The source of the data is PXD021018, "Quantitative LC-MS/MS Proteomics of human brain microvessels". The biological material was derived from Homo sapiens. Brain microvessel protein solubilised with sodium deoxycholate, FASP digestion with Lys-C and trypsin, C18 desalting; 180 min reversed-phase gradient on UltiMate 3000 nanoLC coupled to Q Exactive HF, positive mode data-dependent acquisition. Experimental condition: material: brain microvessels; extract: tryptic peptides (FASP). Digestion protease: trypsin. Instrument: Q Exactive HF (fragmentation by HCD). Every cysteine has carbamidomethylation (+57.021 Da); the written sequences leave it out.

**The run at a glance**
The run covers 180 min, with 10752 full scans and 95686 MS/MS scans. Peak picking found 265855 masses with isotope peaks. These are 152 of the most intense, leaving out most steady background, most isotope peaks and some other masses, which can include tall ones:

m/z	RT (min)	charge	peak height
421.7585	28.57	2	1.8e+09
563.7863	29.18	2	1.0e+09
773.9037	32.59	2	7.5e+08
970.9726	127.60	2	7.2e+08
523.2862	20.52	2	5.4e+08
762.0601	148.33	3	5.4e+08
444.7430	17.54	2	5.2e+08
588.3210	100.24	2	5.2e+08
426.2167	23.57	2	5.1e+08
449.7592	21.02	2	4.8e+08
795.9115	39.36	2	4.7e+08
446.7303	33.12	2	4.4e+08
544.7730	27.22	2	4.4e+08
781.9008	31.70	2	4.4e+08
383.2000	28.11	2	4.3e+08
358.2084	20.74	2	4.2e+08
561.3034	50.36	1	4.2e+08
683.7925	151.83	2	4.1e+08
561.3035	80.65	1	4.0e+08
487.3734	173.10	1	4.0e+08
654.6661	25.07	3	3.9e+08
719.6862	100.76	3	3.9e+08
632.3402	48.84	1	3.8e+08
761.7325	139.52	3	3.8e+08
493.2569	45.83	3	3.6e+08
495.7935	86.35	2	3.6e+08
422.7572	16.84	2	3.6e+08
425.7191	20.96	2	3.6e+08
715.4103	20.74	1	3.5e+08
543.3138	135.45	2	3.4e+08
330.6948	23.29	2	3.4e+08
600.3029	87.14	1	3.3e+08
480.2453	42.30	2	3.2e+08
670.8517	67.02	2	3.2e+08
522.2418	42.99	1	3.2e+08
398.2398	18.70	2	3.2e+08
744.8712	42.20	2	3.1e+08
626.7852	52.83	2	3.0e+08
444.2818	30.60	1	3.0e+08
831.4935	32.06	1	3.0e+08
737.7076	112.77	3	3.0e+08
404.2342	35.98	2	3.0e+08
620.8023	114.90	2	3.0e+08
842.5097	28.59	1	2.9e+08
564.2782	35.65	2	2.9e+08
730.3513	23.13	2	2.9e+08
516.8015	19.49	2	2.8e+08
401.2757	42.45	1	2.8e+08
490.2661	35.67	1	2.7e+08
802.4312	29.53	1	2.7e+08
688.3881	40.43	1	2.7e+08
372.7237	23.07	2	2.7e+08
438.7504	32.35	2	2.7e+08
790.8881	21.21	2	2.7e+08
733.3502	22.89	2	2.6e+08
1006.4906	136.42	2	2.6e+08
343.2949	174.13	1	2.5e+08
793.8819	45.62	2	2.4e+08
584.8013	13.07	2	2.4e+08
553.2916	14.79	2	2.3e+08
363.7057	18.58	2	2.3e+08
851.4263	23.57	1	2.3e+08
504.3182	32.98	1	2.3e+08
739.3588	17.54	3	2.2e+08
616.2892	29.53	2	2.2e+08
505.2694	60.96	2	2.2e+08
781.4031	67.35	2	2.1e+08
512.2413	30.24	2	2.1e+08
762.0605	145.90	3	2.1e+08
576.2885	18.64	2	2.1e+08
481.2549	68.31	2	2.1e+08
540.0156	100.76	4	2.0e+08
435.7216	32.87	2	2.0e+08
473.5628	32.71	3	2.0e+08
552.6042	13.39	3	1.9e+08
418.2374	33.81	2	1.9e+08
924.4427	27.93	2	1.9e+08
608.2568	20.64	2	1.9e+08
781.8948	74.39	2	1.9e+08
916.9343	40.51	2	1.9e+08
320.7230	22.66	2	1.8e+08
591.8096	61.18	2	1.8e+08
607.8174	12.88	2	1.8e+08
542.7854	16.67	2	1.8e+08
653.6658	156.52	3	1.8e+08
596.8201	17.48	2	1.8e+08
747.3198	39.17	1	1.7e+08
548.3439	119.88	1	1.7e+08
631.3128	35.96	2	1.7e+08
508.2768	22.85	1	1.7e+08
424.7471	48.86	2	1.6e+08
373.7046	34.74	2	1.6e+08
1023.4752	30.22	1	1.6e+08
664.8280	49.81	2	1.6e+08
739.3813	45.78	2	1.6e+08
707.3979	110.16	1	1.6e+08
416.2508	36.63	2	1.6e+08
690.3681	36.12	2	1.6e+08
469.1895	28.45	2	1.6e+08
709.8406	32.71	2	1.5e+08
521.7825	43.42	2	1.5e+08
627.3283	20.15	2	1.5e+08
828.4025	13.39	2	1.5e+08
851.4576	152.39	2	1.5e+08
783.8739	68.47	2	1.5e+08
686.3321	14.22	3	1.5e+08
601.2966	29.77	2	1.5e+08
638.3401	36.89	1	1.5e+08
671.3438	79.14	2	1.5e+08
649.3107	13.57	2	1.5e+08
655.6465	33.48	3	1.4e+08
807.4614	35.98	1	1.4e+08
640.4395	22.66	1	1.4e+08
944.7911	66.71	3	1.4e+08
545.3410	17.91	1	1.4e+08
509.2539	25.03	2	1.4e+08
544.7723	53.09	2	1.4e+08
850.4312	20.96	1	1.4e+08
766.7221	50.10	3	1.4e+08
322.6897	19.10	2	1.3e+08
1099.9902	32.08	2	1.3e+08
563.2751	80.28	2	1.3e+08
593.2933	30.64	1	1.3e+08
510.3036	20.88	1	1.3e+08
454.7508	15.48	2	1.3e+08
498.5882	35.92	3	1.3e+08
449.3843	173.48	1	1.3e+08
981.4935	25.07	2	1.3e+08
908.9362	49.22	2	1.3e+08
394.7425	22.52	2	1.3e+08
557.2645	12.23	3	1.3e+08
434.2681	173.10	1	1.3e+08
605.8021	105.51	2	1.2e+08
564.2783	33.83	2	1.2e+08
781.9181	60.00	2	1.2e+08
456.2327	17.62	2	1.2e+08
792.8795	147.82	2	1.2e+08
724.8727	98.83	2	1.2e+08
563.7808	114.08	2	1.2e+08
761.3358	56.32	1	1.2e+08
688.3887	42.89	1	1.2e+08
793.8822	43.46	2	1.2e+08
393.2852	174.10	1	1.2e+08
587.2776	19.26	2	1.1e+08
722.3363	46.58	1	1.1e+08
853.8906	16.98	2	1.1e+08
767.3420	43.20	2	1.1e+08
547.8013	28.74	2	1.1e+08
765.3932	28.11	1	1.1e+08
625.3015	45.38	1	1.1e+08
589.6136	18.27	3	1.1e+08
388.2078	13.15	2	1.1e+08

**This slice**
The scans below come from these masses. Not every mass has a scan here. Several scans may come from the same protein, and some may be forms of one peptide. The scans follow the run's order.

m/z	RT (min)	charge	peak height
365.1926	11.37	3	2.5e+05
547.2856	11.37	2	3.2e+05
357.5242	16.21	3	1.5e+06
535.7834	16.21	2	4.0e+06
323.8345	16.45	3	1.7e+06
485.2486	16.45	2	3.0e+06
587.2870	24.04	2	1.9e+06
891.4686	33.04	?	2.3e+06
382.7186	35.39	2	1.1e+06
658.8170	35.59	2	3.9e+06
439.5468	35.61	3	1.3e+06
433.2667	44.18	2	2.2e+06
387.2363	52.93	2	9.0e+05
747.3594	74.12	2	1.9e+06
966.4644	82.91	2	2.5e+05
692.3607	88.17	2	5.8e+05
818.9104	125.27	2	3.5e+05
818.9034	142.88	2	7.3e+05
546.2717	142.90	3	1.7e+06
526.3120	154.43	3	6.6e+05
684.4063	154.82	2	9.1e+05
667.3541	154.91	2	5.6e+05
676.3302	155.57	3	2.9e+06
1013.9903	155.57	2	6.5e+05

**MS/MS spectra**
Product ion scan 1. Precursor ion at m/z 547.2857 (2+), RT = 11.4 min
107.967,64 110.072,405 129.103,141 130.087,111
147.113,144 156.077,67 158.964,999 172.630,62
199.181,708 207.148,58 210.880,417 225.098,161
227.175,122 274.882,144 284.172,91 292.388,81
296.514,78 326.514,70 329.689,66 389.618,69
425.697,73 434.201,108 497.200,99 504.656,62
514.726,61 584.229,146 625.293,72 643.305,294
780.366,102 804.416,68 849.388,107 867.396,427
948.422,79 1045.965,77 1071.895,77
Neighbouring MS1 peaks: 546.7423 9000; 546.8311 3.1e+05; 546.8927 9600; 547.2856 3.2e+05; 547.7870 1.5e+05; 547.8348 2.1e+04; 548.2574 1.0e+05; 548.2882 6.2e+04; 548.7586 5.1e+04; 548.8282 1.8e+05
Proposed sequence: ILSHTEEHK
Estimated probability: 99%
Protein: Very-long-chain (3R)-3-hydroxyacyl-CoA dehydratase 2 (HACD2, Q6Y1H2)
Marked peaks: 110.072 [H immonium] | 129.103 [y1-H2O] | 130.087 [y1-NH3] | 147.113 [y1] | 199.181 [a2] | 225.098 [int. SH] | 227.175 [b2] | 284.172 [y2] | 434.201 [y7++] | 497.200 [int. HTEE] | 625.293 [y5-H2O] | 643.305 [y5] | 780.366 [y6] | 849.388 [y7-H2O] | 867.396 [y7]

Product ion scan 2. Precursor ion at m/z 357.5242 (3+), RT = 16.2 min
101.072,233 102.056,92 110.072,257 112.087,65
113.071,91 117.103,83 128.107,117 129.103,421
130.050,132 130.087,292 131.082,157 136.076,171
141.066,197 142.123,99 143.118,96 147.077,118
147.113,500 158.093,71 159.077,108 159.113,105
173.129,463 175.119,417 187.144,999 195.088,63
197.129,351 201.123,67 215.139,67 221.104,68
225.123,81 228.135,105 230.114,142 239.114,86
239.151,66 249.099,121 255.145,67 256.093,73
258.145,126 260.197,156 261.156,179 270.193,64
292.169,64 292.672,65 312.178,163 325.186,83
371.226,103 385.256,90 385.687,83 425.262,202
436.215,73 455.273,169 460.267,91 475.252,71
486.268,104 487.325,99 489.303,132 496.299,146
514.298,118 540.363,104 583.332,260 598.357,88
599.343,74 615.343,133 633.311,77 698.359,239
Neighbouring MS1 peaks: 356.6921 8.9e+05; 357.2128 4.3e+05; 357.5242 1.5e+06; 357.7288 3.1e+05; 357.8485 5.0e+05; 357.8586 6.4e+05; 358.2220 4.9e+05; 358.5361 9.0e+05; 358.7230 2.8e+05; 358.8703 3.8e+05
Proposed sequence: TIGTDSALHR
Estimated probability: 99%
Protein: ATP-dependent 6-phosphofructokinase, liver type (PFKL, P17858) (or a close relative)
Marked peaks: 110.072 [H immonium] | 112.087 [R-NH3 immonium] | 158.093 [y1-NH3] | 175.119 [y1] | 187.144 [a2] | 197.129 [b2-H2O] | 215.139 [b2] | 292.169 [y5++] | 312.178 [y2] | 425.262 [y3] | 496.299 [y4] | 583.332 [y5] | 698.359 [y6]

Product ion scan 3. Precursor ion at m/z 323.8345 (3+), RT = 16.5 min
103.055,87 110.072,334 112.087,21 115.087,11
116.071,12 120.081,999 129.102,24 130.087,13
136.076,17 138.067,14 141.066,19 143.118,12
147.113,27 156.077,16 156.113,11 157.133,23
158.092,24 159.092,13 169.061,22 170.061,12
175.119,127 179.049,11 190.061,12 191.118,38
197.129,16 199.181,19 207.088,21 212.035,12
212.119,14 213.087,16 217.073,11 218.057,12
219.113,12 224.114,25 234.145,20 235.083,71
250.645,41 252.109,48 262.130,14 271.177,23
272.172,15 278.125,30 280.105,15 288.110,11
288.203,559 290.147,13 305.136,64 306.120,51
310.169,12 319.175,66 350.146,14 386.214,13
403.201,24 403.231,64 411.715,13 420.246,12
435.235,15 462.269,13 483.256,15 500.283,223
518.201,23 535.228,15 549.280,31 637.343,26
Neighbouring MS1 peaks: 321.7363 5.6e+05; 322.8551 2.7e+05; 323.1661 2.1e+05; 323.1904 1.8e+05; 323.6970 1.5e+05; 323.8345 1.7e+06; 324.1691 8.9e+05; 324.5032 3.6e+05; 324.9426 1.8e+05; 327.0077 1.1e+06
Proposed sequence: FANHPDLR
Estimated probability: 99%
Protein: NADH dehydrogenase [ubiquinone] iron-sulfur protein 3, mitochondrial (NDUFS3, O75489)
Marked peaks: 110.072 [H immonium] | 112.087 [R-NH3 immonium] | 120.081 [F immonium] | 158.092 [y1-NH3] | 175.119 [y1] | 191.118 [a2] | 213.087 [int. PD] | 219.113 [b2] | 224.114 [int. NH-CO] | 250.645 [y4++] | 252.109 [int. NH] | 271.177 [y2-NH3] | 288.203 [y2] | 310.169 [y5-H2O++] | 319.175 [y5++] | 350.146 [int. HPD] | 403.201 [y7-NH3++] | 403.231 [y3] | 411.715 [y7++] | 483.256 [y4-NH3] | 500.283 [y4] | 637.343 [y5]

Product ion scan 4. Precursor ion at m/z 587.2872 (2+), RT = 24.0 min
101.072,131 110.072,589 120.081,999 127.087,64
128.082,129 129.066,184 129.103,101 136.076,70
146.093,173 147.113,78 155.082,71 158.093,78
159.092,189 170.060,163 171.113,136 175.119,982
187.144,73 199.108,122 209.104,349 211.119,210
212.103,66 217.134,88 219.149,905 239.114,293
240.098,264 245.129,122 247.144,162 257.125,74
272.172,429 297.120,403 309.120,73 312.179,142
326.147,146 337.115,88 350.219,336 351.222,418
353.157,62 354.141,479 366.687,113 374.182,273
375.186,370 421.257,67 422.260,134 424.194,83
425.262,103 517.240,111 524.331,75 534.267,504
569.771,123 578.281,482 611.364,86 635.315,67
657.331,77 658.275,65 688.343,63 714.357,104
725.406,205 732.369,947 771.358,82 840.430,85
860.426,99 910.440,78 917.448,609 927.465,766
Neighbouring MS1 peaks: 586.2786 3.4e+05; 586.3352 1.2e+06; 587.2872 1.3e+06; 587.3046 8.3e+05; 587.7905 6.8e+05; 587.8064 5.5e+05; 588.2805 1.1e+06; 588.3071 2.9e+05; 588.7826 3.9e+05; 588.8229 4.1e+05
Proposed sequence: QQGGAPTPFDR
Estimated probability: 99%
Protein: ATP-dependent 6-phosphofructokinase, liver type (PFKL, P17858)
Marked peaks: 101.072 [a1] | 120.081 [F immonium] | 129.066 [int. GA] | 158.093 [y1-NH3] | 171.113 [int. PT-CO] | 175.119 [y1] | 199.108 [int. PT] | 217.134 [int. PF-CO] | 239.114 [b2-H2O] | 240.098 [b2-NH3] | 245.129 [int. PF] | 257.125 [b2] | 297.120 [b3-NH3] | 353.157 [b4-H2O] | 354.141 [b4-NH3] | 366.687 [y6++] | 424.194 [b5-H2O] | 517.240 [y4-NH3] | 534.267 [y4] | 578.281 [precursor-H2O++] | 635.315 [y5] | 714.357 [y6-H2O] | 732.369 [y6] | 860.426 [y8] | 917.448 [y9]

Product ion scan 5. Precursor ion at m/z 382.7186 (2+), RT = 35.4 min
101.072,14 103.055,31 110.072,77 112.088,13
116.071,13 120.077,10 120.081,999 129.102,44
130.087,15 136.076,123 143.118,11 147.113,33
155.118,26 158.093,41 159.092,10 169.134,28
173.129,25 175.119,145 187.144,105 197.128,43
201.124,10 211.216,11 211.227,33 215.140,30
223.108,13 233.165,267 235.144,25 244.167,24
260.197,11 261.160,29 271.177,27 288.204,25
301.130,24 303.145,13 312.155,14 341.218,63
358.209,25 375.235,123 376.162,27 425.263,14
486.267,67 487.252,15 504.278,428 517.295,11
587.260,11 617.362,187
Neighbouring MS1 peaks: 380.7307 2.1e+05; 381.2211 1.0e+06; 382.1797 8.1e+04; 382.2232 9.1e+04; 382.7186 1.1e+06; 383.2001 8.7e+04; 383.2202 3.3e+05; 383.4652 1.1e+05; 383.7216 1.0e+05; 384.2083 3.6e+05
Proposed sequence: FISVGNK
Estimated probability: 90%
Protein: Unconventional myosin-VI (MYO6, Q9UM54)
Marked peaks: 120.081 [F immonium] | 129.102 [y1-H2O] | 130.087 [y1-NH3] | 147.113 [y1] | 173.129 [int. IS-CO] | 201.124 [int. IS] | 233.165 [a2] | 261.160 [b2] | 486.267 [b5-H2O] | 487.252 [y5-NH3] | 504.278 [b5] | 617.362 [y6]

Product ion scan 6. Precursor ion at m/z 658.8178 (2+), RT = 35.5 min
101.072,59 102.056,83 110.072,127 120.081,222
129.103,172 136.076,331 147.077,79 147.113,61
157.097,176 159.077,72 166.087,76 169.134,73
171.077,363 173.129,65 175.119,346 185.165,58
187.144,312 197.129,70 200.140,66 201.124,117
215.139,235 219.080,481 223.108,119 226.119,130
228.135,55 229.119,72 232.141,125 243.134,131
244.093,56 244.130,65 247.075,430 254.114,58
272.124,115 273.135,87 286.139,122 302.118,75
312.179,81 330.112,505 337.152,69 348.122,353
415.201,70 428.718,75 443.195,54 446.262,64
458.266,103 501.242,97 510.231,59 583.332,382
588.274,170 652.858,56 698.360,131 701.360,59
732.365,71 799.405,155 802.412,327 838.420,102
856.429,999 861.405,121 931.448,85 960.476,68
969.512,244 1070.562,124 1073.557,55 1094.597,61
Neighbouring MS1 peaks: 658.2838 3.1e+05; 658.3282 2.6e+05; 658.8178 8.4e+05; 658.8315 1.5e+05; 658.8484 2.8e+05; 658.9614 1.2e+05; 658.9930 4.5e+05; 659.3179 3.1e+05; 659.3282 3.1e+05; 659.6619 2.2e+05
Relative to scan 2, the neutral mass is about 246.07 Da heavier. The peaks in common include scan 2's y1, y2, y5 and y6.
Proposed sequence: DMTIGTDSALHR
Estimated probability: 99%
Protein: ATP-dependent 6-phosphofructokinase, liver type (PFKL, P17858) (or a close relative)
Marked peaks: 110.072 [H immonium] | 159.077 [int. GT] | 175.119 [y1] | 187.144 [int. TI-CO] | 197.129 [int. TI-H2O] | 215.139 [int. TI] | 219.080 [a2] | 247.075 [b2] | 312.179 [y2] | 330.112 [b3-H2O] | 348.122 [b3] | 428.718 [y8++] | 443.195 [b4-H2O] | 583.332 [y5] | 698.360 [y6] | 799.405 [y7] | 838.420 [y8-H2O] | 856.429 [y8] | 969.512 [y9] | 1070.562 [y10]

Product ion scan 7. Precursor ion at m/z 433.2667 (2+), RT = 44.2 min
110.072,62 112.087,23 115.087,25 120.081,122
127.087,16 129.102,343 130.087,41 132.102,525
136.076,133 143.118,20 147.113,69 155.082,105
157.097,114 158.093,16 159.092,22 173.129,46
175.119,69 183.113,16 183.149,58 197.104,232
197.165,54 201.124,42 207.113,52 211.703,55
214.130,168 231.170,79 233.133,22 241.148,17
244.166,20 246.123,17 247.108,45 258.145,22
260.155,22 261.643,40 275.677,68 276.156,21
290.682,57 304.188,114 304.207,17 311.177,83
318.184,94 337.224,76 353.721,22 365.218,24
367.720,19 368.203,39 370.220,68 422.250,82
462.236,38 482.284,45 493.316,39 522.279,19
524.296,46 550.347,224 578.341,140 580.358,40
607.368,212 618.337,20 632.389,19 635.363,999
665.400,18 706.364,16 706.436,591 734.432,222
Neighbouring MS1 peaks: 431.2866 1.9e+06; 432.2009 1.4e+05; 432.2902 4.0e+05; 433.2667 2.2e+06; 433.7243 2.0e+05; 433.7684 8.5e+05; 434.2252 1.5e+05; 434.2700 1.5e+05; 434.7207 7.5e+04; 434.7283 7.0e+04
Proposed sequence: GRPGPIGVL
Estimated probability: 99%
Protein: Tight junction protein 2 (TJP2, Q9UDY2)
Marked peaks: 112.087 [R-NH3 immonium] | 127.087 [int. PG-CO] | 129.102 [int. GV-CO] | 132.102 [y1] | 155.082 [int. PG] | 157.097 [int. GV] | 197.104 [b2-NH3] | 214.130 [b2] | 231.170 [y2] | 233.133 [b5++] | 318.184 [b7++] | 365.218 [int. PGPI] | 367.720 [b8++] | 368.203 [b4] | 550.347 [a6] | 578.341 [b6] | 607.368 [a7] | 618.337 [b7-NH3] | 635.363 [b7] | 706.436 [a8] | 734.432 [b8]

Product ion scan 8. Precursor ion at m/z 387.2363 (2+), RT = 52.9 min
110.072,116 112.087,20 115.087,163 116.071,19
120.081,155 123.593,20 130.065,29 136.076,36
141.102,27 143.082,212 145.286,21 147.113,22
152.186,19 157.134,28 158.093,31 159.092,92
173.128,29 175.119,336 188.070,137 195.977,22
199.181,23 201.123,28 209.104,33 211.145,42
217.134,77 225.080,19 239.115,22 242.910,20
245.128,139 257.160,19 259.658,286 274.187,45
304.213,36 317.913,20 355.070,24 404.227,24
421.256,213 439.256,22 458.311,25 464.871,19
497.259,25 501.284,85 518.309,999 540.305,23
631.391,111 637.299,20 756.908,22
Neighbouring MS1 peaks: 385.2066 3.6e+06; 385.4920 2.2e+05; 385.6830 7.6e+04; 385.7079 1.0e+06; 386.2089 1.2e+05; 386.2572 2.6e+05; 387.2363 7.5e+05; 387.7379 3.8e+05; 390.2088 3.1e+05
Proposed sequence: AALPFVR
Estimated probability: 99%
Protein: Very-long-chain (3R)-3-hydroxyacyl-CoA dehydratase 2 (HACD2, Q6Y1H2)
Marked peaks: 112.087 [R-NH3 immonium] | 115.087 [a2] | 120.081 [F immonium] | 143.082 [b2] | 158.093 [y1-NH3] | 175.119 [y1] | 211.145 [int. LP] | 217.134 [int. PF-CO] | 245.128 [int. PF] | 257.160 [y2-NH3] | 259.658 [y4++] | 274.187 [y2] | 404.227 [y3-NH3] | 421.256 [y3] | 501.284 [y4-NH3] | 518.309 [y4] | 631.391 [y5]

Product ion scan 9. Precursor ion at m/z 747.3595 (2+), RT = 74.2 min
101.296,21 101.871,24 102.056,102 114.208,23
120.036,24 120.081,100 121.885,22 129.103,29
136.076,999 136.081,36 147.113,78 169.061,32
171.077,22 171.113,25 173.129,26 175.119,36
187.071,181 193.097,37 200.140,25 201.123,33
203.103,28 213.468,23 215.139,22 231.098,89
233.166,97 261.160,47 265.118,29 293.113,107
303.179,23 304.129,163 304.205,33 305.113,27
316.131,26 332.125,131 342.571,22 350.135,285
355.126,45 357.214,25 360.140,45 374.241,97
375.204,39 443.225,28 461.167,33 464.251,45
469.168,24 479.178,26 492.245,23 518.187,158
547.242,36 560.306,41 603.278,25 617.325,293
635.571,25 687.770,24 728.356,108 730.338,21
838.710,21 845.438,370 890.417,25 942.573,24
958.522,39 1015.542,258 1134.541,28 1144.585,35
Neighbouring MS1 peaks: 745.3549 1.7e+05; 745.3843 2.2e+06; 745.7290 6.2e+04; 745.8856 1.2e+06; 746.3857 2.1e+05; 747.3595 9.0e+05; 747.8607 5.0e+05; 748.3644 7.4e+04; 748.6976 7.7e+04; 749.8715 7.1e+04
Proposed sequence: EGYEGLVEGGENIK
Estimated probability: 99%
Protein: ATP-dependent 6-phosphofructokinase, liver type (PFKL, P17858)
Marked peaks: 102.056 [a1] | 129.103 [y1-H2O] | 136.076 [Y immonium] | 147.113 [y1] | 169.061 [b2-H2O] | 171.113 [int. GL] | 187.071 [b2] | 265.118 [int. YE-CO] | 293.113 [int. YE] | 332.125 [b3-H2O] | 350.135 [b3] | 357.214 [y3-NH3] | 374.241 [y3] | 461.167 [b4-H2O] | 479.178 [b4] | 518.187 [b5-H2O] | 560.306 [y5] | 617.325 [y6] | 728.356 [y7-H2O] | 730.338 [b7-H2O] | 845.438 [y8] | 958.522 [y9] | 1015.542 [y10] | 1144.585 [y11]

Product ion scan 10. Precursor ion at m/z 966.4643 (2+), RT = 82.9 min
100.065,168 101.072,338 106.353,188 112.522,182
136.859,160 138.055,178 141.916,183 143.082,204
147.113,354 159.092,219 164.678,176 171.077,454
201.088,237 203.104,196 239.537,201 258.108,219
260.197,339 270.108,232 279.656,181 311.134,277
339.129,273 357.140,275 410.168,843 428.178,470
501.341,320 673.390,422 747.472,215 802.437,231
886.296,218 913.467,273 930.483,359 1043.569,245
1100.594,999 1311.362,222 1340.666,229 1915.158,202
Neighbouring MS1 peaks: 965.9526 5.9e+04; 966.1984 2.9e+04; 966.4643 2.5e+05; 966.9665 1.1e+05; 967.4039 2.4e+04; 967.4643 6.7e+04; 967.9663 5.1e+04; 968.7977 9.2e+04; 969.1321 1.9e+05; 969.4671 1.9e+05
Proposed sequence: EGTSAEQEGLQEGDQILK
Estimated probability: 90%
Protein: Tight junction protein 2 (TJP2, Q9UDY2)
Marked peaks: 101.072 [Q immonium] | 147.113 [y1] | 201.088 [int. AE] | 258.108 [int. EQ] | 260.197 [y2] | 270.108 [b3-H2O] | 357.140 [b4-H2O] | 428.178 [b5-H2O] | 501.341 [y4] | 673.390 [y6] | 802.437 [y7] | 913.467 [y8-NH3] | 930.483 [y8] | 1043.569 [y9] | 1100.594 [y10] | 1340.666 [y12-NH3]

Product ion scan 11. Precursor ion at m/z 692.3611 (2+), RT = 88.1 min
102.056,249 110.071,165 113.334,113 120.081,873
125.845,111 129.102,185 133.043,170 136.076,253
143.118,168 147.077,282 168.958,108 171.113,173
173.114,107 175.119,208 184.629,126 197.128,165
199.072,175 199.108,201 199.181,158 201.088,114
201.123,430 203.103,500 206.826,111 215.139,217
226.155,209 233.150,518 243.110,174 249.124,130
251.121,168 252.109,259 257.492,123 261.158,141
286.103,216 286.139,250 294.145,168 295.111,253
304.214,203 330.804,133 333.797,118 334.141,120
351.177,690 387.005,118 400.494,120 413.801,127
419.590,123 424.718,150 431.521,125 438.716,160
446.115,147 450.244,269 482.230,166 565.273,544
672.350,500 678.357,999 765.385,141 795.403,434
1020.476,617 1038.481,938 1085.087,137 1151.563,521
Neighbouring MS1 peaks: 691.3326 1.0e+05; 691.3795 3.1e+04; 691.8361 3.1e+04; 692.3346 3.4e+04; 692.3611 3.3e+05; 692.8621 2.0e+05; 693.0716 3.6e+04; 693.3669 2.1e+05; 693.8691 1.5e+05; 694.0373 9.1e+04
Proposed sequence: NHVVDISESGLIT
Estimated probability: 99%
Protein: Glycerol-3-phosphate dehydrogenase, mitochondrial (GPD2, P43304)
Marked peaks: 102.056 [y1-H2O] | 110.071 [H immonium] | 143.118 [int. GL-CO] | 171.113 [int. GL] | 201.123 [int. IS] | 215.139 [y2-H2O] | 233.150 [y2] | 252.109 [b2] | 351.177 [b3] | 438.716 [b8-H2O++] | 450.244 [b4] | 482.230 [b9-H2O++] | 565.273 [b5] | 678.357 [b6] | 765.385 [b7] | 1020.476 [b10-H2O] | 1038.481 [b10] | 1151.563 [b11]

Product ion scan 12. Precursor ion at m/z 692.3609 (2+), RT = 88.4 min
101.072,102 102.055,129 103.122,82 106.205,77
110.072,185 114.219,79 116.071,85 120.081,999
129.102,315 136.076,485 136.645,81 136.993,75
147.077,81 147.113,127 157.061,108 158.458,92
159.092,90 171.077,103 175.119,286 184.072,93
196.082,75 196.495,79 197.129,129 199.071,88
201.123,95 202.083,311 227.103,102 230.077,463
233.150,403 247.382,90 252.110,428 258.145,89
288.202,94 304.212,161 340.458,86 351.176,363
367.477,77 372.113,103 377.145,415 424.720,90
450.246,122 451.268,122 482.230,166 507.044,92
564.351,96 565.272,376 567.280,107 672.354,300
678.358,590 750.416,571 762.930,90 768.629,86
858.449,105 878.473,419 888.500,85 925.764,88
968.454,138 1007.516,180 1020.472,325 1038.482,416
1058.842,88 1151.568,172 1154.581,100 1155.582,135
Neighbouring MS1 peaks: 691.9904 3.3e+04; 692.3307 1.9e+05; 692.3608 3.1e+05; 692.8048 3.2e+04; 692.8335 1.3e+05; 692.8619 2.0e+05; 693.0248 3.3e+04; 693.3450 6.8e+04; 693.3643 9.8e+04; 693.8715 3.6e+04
Same precursor as scan 11 and at about the same time. Recurring here: scan 11's b2, b3, b4, b5, b6, b10, b11 and y2.
Proposed sequence: NHVVDISESGLIT
Estimated probability: 99%
Protein: Glycerol-3-phosphate dehydrogenase, mitochondrial (GPD2, P43304)
Marked peaks: 102.055 [y1-H2O] | 110.072 [H immonium] | 233.150 [y2] | 252.110 [b2] | 258.145 [int. SGL] | 351.176 [b3] | 450.246 [b4] | 482.230 [b9-H2O++] | 565.272 [b5] | 567.280 [b11-H2O++] | 678.358 [b6] | 1020.472 [b10-H2O] | 1038.482 [b10] | 1151.568 [b11]

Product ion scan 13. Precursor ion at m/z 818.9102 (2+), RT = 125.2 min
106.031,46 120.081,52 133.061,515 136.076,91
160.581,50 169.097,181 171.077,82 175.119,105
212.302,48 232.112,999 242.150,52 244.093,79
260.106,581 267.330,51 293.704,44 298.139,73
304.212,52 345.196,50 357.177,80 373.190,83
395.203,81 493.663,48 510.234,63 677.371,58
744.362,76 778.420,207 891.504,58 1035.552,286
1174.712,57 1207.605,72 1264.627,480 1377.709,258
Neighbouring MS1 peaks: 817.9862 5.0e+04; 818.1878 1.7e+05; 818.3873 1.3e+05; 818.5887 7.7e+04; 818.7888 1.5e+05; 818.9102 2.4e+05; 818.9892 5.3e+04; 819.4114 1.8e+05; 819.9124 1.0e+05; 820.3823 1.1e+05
Proposed sequence: CVIGGDGSLTGANLFR
Estimated probability: 50%
Other contenders: CVIGGDGSLTGANIFR, 50%
The I/L forms fit the peaks equally well.
Protein: ATP-dependent 6-phosphofructokinase, liver type (PFKL, P17858) (or a close relative)
Marked peaks, assuming the first: 120.081 [F immonium] | 175.119 [y1] | 232.112 [a2] | 260.106 [b2] | 345.196 [a3] | 373.190 [b3] | 677.371 [y6] | 778.420 [y7] | 891.504 [y8] | 1035.552 [y10] | 1207.605 [y12] | 1264.627 [y13] | 1377.709 [y14]

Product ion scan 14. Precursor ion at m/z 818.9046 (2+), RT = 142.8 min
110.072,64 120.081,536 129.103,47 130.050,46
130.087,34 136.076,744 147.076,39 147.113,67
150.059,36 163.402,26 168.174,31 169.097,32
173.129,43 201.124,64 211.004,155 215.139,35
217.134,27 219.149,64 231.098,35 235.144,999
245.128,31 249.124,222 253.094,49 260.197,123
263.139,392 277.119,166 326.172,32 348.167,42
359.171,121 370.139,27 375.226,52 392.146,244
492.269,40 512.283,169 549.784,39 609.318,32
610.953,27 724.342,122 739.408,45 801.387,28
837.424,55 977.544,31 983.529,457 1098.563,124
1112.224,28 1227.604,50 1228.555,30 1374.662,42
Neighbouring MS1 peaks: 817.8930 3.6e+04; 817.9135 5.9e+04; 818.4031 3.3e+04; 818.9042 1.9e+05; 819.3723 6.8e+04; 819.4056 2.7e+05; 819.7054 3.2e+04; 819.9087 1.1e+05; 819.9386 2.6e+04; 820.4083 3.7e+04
Proposed sequence: YVFEDPFNIHDLK
Estimated probability: 99%
Protein: ATP-dependent 6-phosphofructokinase, liver type (PFKL, P17858)
Marked peaks: 110.072 [H immonium] | 120.081 [F immonium] | 129.103 [y1-H2O] | 130.087 [y1-NH3] | 136.076 [Y immonium] | 147.113 [y1] | 235.144 [a2] | 245.128 [b2-H2O] | 249.124 [int. FE-CO] | 253.094 [int. HD] | 260.197 [y2] | 263.139 [b2] | 277.119 [int. FE] | 359.171 [int. PFN] | 375.226 [y3] | 392.146 [int. FED] | 492.269 [y8++] | 512.283 [y4] | 549.784 [y9++] | 609.318 [int. PFNIH] | 724.342 [int. PFNIHD] | 739.408 [y6] | 983.529 [y8] | 1098.563 [y9] | 1227.604 [y10] | 1374.662 [y11]

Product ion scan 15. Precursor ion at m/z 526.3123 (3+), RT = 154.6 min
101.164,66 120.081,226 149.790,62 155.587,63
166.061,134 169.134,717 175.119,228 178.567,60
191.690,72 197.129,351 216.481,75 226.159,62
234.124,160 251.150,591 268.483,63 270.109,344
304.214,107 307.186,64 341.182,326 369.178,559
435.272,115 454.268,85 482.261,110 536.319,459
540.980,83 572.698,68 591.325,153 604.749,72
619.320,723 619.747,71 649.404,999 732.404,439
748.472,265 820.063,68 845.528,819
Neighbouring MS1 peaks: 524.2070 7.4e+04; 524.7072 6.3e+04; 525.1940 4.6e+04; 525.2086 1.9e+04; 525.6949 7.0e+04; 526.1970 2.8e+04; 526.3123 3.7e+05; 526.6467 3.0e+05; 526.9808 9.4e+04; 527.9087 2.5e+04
Proposed sequence: IHPDGVIPVLTFLR
Estimated probability: 99%
Protein: NADH dehydrogenase [ubiquinone] iron-sulfur protein 3, mitochondrial (NDUFS3, O75489)
Marked peaks: 120.081 [F immonium] | 169.134 [int. PV-CO] | 175.119 [y1] | 197.129 [int. PV] | 251.150 [b2] | 270.109 [int. PDG] | 369.178 [int. PDGV] | 435.272 [y3] | 482.261 [int. PDGVI] | 536.319 [y4] | 591.325 [a6] | 619.320 [b6] | 649.404 [y5] | 732.404 [b7] | 748.472 [y6] | 845.528 [y7]

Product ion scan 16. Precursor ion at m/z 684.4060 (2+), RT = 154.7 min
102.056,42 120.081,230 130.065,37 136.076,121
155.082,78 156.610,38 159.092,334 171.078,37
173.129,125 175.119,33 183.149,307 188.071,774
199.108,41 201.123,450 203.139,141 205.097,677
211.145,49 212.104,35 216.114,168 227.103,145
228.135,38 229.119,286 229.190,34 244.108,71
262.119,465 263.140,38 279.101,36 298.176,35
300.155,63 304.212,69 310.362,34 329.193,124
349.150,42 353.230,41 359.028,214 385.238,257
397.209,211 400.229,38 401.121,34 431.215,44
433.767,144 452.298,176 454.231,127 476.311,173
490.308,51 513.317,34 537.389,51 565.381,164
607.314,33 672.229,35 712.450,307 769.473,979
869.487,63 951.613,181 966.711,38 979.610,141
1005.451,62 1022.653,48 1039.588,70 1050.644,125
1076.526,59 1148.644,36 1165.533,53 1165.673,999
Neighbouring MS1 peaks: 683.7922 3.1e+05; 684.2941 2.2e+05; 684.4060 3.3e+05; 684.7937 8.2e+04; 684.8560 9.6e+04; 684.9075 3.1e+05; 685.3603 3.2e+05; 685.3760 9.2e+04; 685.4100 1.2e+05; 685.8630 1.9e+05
Proposed sequence: RPVVLFGPIADIA
Estimated probability: 99%
Protein: Tight junction protein 2 (TJP2, Q9UDY2)
Marked peaks: 120.081 [F immonium] | 203.139 [y2] | 300.155 [y3-H2O] | 353.230 [b3] | 385.238 [b7++] | 397.209 [int. PIAD] | 433.767 [b8++] | 452.298 [b4] | 490.308 [b9++] | 537.389 [a5] | 565.381 [b5] | 712.450 [b6] | 769.473 [b7] | 951.613 [a9] | 979.610 [b9] | 1022.653 [a10] | 1050.644 [b10] | 1148.644 [b11-NH3] | 1165.673 [b11]

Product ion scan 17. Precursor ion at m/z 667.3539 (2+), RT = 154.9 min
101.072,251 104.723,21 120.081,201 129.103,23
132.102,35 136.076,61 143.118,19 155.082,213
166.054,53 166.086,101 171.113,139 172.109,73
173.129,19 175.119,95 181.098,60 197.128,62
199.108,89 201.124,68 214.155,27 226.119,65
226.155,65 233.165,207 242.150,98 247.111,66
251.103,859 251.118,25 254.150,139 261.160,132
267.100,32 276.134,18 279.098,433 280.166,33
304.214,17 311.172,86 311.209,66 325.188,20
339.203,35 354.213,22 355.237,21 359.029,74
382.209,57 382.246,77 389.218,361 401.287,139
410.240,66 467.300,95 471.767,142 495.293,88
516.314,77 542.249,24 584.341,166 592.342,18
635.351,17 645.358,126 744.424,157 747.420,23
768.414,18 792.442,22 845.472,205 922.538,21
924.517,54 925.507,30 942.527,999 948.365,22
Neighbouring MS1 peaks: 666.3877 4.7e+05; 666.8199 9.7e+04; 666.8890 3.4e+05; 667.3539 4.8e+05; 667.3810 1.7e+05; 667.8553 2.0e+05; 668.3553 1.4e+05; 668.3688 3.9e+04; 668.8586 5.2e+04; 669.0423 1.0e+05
Proposed sequence: DYIPTVEDILR
Estimated probability: 99%
Protein: Guanine nucleotide-binding protein G(z) subunit alpha (GNAZ, P19086)
Marked peaks: 136.076 [Y immonium] | 171.113 [int. PT-CO] | 173.129 [int. TV-CO] | 175.119 [y1] | 181.098 [int. PT-H2O] | 199.108 [int. PT] | 201.124 [int. TV] | 251.103 [a2] | 279.098 [b2] | 401.287 [y3] | 471.767 [y8++] | 516.314 [y4] | 542.249 [int. PTVED] | 645.358 [y5] | 744.424 [y6] | 845.472 [y7] | 924.517 [y8-H2O] | 925.507 [y8-NH3] | 942.527 [y8]

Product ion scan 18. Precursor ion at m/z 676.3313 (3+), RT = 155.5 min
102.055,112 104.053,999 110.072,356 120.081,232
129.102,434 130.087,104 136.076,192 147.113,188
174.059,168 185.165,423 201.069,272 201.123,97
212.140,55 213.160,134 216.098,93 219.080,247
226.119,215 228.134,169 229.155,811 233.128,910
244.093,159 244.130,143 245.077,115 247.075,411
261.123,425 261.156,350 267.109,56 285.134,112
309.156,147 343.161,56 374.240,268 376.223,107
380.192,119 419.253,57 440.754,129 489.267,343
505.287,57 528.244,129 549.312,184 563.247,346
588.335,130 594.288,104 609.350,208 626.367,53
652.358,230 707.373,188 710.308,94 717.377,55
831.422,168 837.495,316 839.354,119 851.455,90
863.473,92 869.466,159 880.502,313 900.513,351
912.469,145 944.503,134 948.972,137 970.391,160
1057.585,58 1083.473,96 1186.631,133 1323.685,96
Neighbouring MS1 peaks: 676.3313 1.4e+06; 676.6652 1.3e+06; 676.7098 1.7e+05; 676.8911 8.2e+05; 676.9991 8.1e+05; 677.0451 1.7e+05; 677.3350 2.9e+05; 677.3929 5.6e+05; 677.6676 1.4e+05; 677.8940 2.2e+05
Proposed sequence: MDENTLHEILNEVDLNK
Estimated probability: 99%
Protein: Glycerol-3-phosphate dehydrogenase, mitochondrial (GPD2, P43304)
Marked peaks: 102.055 [E immonium] | 104.053 [M immonium] | 110.072 [H immonium] | 129.102 [y1-H2O] | 130.087 [y1-NH3] | 147.113 [y1] | 219.080 [a2] | 244.130 [y2-NH3] | 247.075 [b2] | 261.156 [y2] | 343.161 [int. NEV] | 374.240 [y3] | 380.192 [int. LHE] | 489.267 [y4] | 588.335 [y5] | 717.377 [y6] | 831.422 [y7] | 944.503 [y8] | 970.391 [b8] | 1057.585 [y9] | 1083.473 [b9] | 1186.631 [y10] | 1323.685 [y11]

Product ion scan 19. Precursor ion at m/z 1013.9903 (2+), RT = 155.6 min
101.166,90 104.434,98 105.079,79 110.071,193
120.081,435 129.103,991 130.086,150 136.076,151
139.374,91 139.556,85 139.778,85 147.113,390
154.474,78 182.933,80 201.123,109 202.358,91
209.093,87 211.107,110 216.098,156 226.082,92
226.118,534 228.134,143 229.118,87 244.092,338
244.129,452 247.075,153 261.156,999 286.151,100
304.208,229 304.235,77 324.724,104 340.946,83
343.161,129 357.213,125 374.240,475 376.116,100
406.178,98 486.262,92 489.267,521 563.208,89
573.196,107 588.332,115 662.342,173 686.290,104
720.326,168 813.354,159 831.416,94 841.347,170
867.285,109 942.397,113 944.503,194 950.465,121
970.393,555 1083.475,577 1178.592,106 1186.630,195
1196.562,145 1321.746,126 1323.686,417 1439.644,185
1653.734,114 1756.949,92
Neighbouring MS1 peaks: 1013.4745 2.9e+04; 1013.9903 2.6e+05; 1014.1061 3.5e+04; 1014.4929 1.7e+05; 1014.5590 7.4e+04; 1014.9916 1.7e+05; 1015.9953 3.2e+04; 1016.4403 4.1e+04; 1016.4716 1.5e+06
The same neutral mass as scan 18, at another charge and at about the same time. The peaks in common include scan 18's y2, y3, y4, y5, y7, y8, y10 and y11.
Proposed sequence: MDENTLHEILNEVDLNK
Estimated probability: 99%
Protein: Glycerol-3-phosphate dehydrogenase, mitochondrial (GPD2, P43304)
Marked peaks: 110.071 [H immonium] | 129.103 [y1-H2O] | 130.086 [y1-NH3] | 147.113 [y1] | 201.123 [int. EV-CO] | 211.107 [int. EV-H2O] | 216.098 [int. NT] | 226.082 [int. EN-H2O] | 228.134 [int. LN] | 229.118 [int. EV] | 244.092 [int. EN] | 244.129 [y2-NH3] | 247.075 [b2] | 261.156 [y2] | 343.161 [int. NEV] | 357.213 [y3-NH3] | 374.240 [y3] | 376.116 [b3] | 489.267 [y4] | 573.196 [b5-H2O] | 588.332 [y5] | 662.342 [y11++] | 686.290 [b6-H2O] | 720.326 [b12++] | 813.354 [a7] | 831.416 [y7] | 841.347 [b7] | 942.397 [a8] | 944.503 [y8] | 970.393 [b8] | 1083.475 [b9] | 1186.630 [y10] | 1196.562 [b10] | 1323.686 [y11] | 1439.644 [b12] | 1653.734 [b14]

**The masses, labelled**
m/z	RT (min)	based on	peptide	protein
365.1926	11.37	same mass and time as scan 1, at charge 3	ILSHTEEHK	HACD2
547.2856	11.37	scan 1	ILSHTEEHK	HACD2
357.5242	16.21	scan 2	TIGTDSALHR	PFKL (or a close relative)
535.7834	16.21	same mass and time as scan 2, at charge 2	TIGTDSALHR	PFKL (or a close relative)
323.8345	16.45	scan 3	FANHPDLR	NDUFS3
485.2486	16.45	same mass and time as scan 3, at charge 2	FANHPDLR	NDUFS3
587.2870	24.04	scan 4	QQGGAPTPFDR	PFKL
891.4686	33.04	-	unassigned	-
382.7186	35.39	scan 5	FISVGNK	MYO6
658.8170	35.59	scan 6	DMTIGTDSALHR	PFKL (or a close relative)
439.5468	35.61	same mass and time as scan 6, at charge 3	DMTIGTDSALHR	PFKL (or a close relative)
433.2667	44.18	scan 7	GRPGPIGVL	TJP2
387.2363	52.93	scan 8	AALPFVR	HACD2
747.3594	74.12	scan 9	EGYEGLVEGGENIK	PFKL
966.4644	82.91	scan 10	EGTSAEQEGLQEGDQILK	TJP2
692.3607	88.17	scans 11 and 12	NHVVDISESGLIT	GPD2
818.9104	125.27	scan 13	CVIGGDGSLTGANLFR (I or L uncertain)	PFKL (or a close relative)
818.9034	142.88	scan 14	YVFEDPFNIHDLK	PFKL
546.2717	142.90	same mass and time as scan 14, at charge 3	YVFEDPFNIHDLK	PFKL
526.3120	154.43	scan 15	IHPDGVIPVLTFLR	NDUFS3
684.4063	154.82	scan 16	RPVVLFGPIADIA	TJP2
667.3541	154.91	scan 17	DYIPTVEDILR	GNAZ
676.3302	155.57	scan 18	MDENTLHEILNEVDLNK	GPD2
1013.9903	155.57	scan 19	MDENTLHEILNEVDLNK	GPD2

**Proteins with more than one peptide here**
- Scans 1 and 8: 2 peptides of Very-long-chain (3R)-3-hydroxyacyl-CoA dehydratase 2 (HACD2, Q6Y1H2). These scans cover residues 189-195 and 243-251 of its 254 residues.
- Scans 2, 4, 6, 9, 13 and 14: 6 peptides of ATP-dependent 6-phosphofructokinase, liver type (PFKL, P17858). These scans cover residues 53-66, 114-129, 173-184, 593-605 and 662-672 of its 780 residues. 3 of the peptides could also come from a close relative.
- Scans 3 and 15: 2 peptides of NADH dehydrogenase [ubiquinone] iron-sulfur protein 3, mitochondrial (NDUFS3, O75489). These scans cover residues 88-101 and 178-185 of its 264 residues.
- Scans 7, 10 and 16: 3 peptides of Tight junction protein 2 (TJP2, Q9UDY2). These scans cover residues 301-309, 540-557 and 731-743 of its 1190 residues.
- Scans 11, 12, 18 and 19: 2 peptides of Glycerol-3-phosphate dehydrogenase, mitochondrial (GPD2, P43304). These scans cover residues 419-431 and 659-675 of its 727 residues.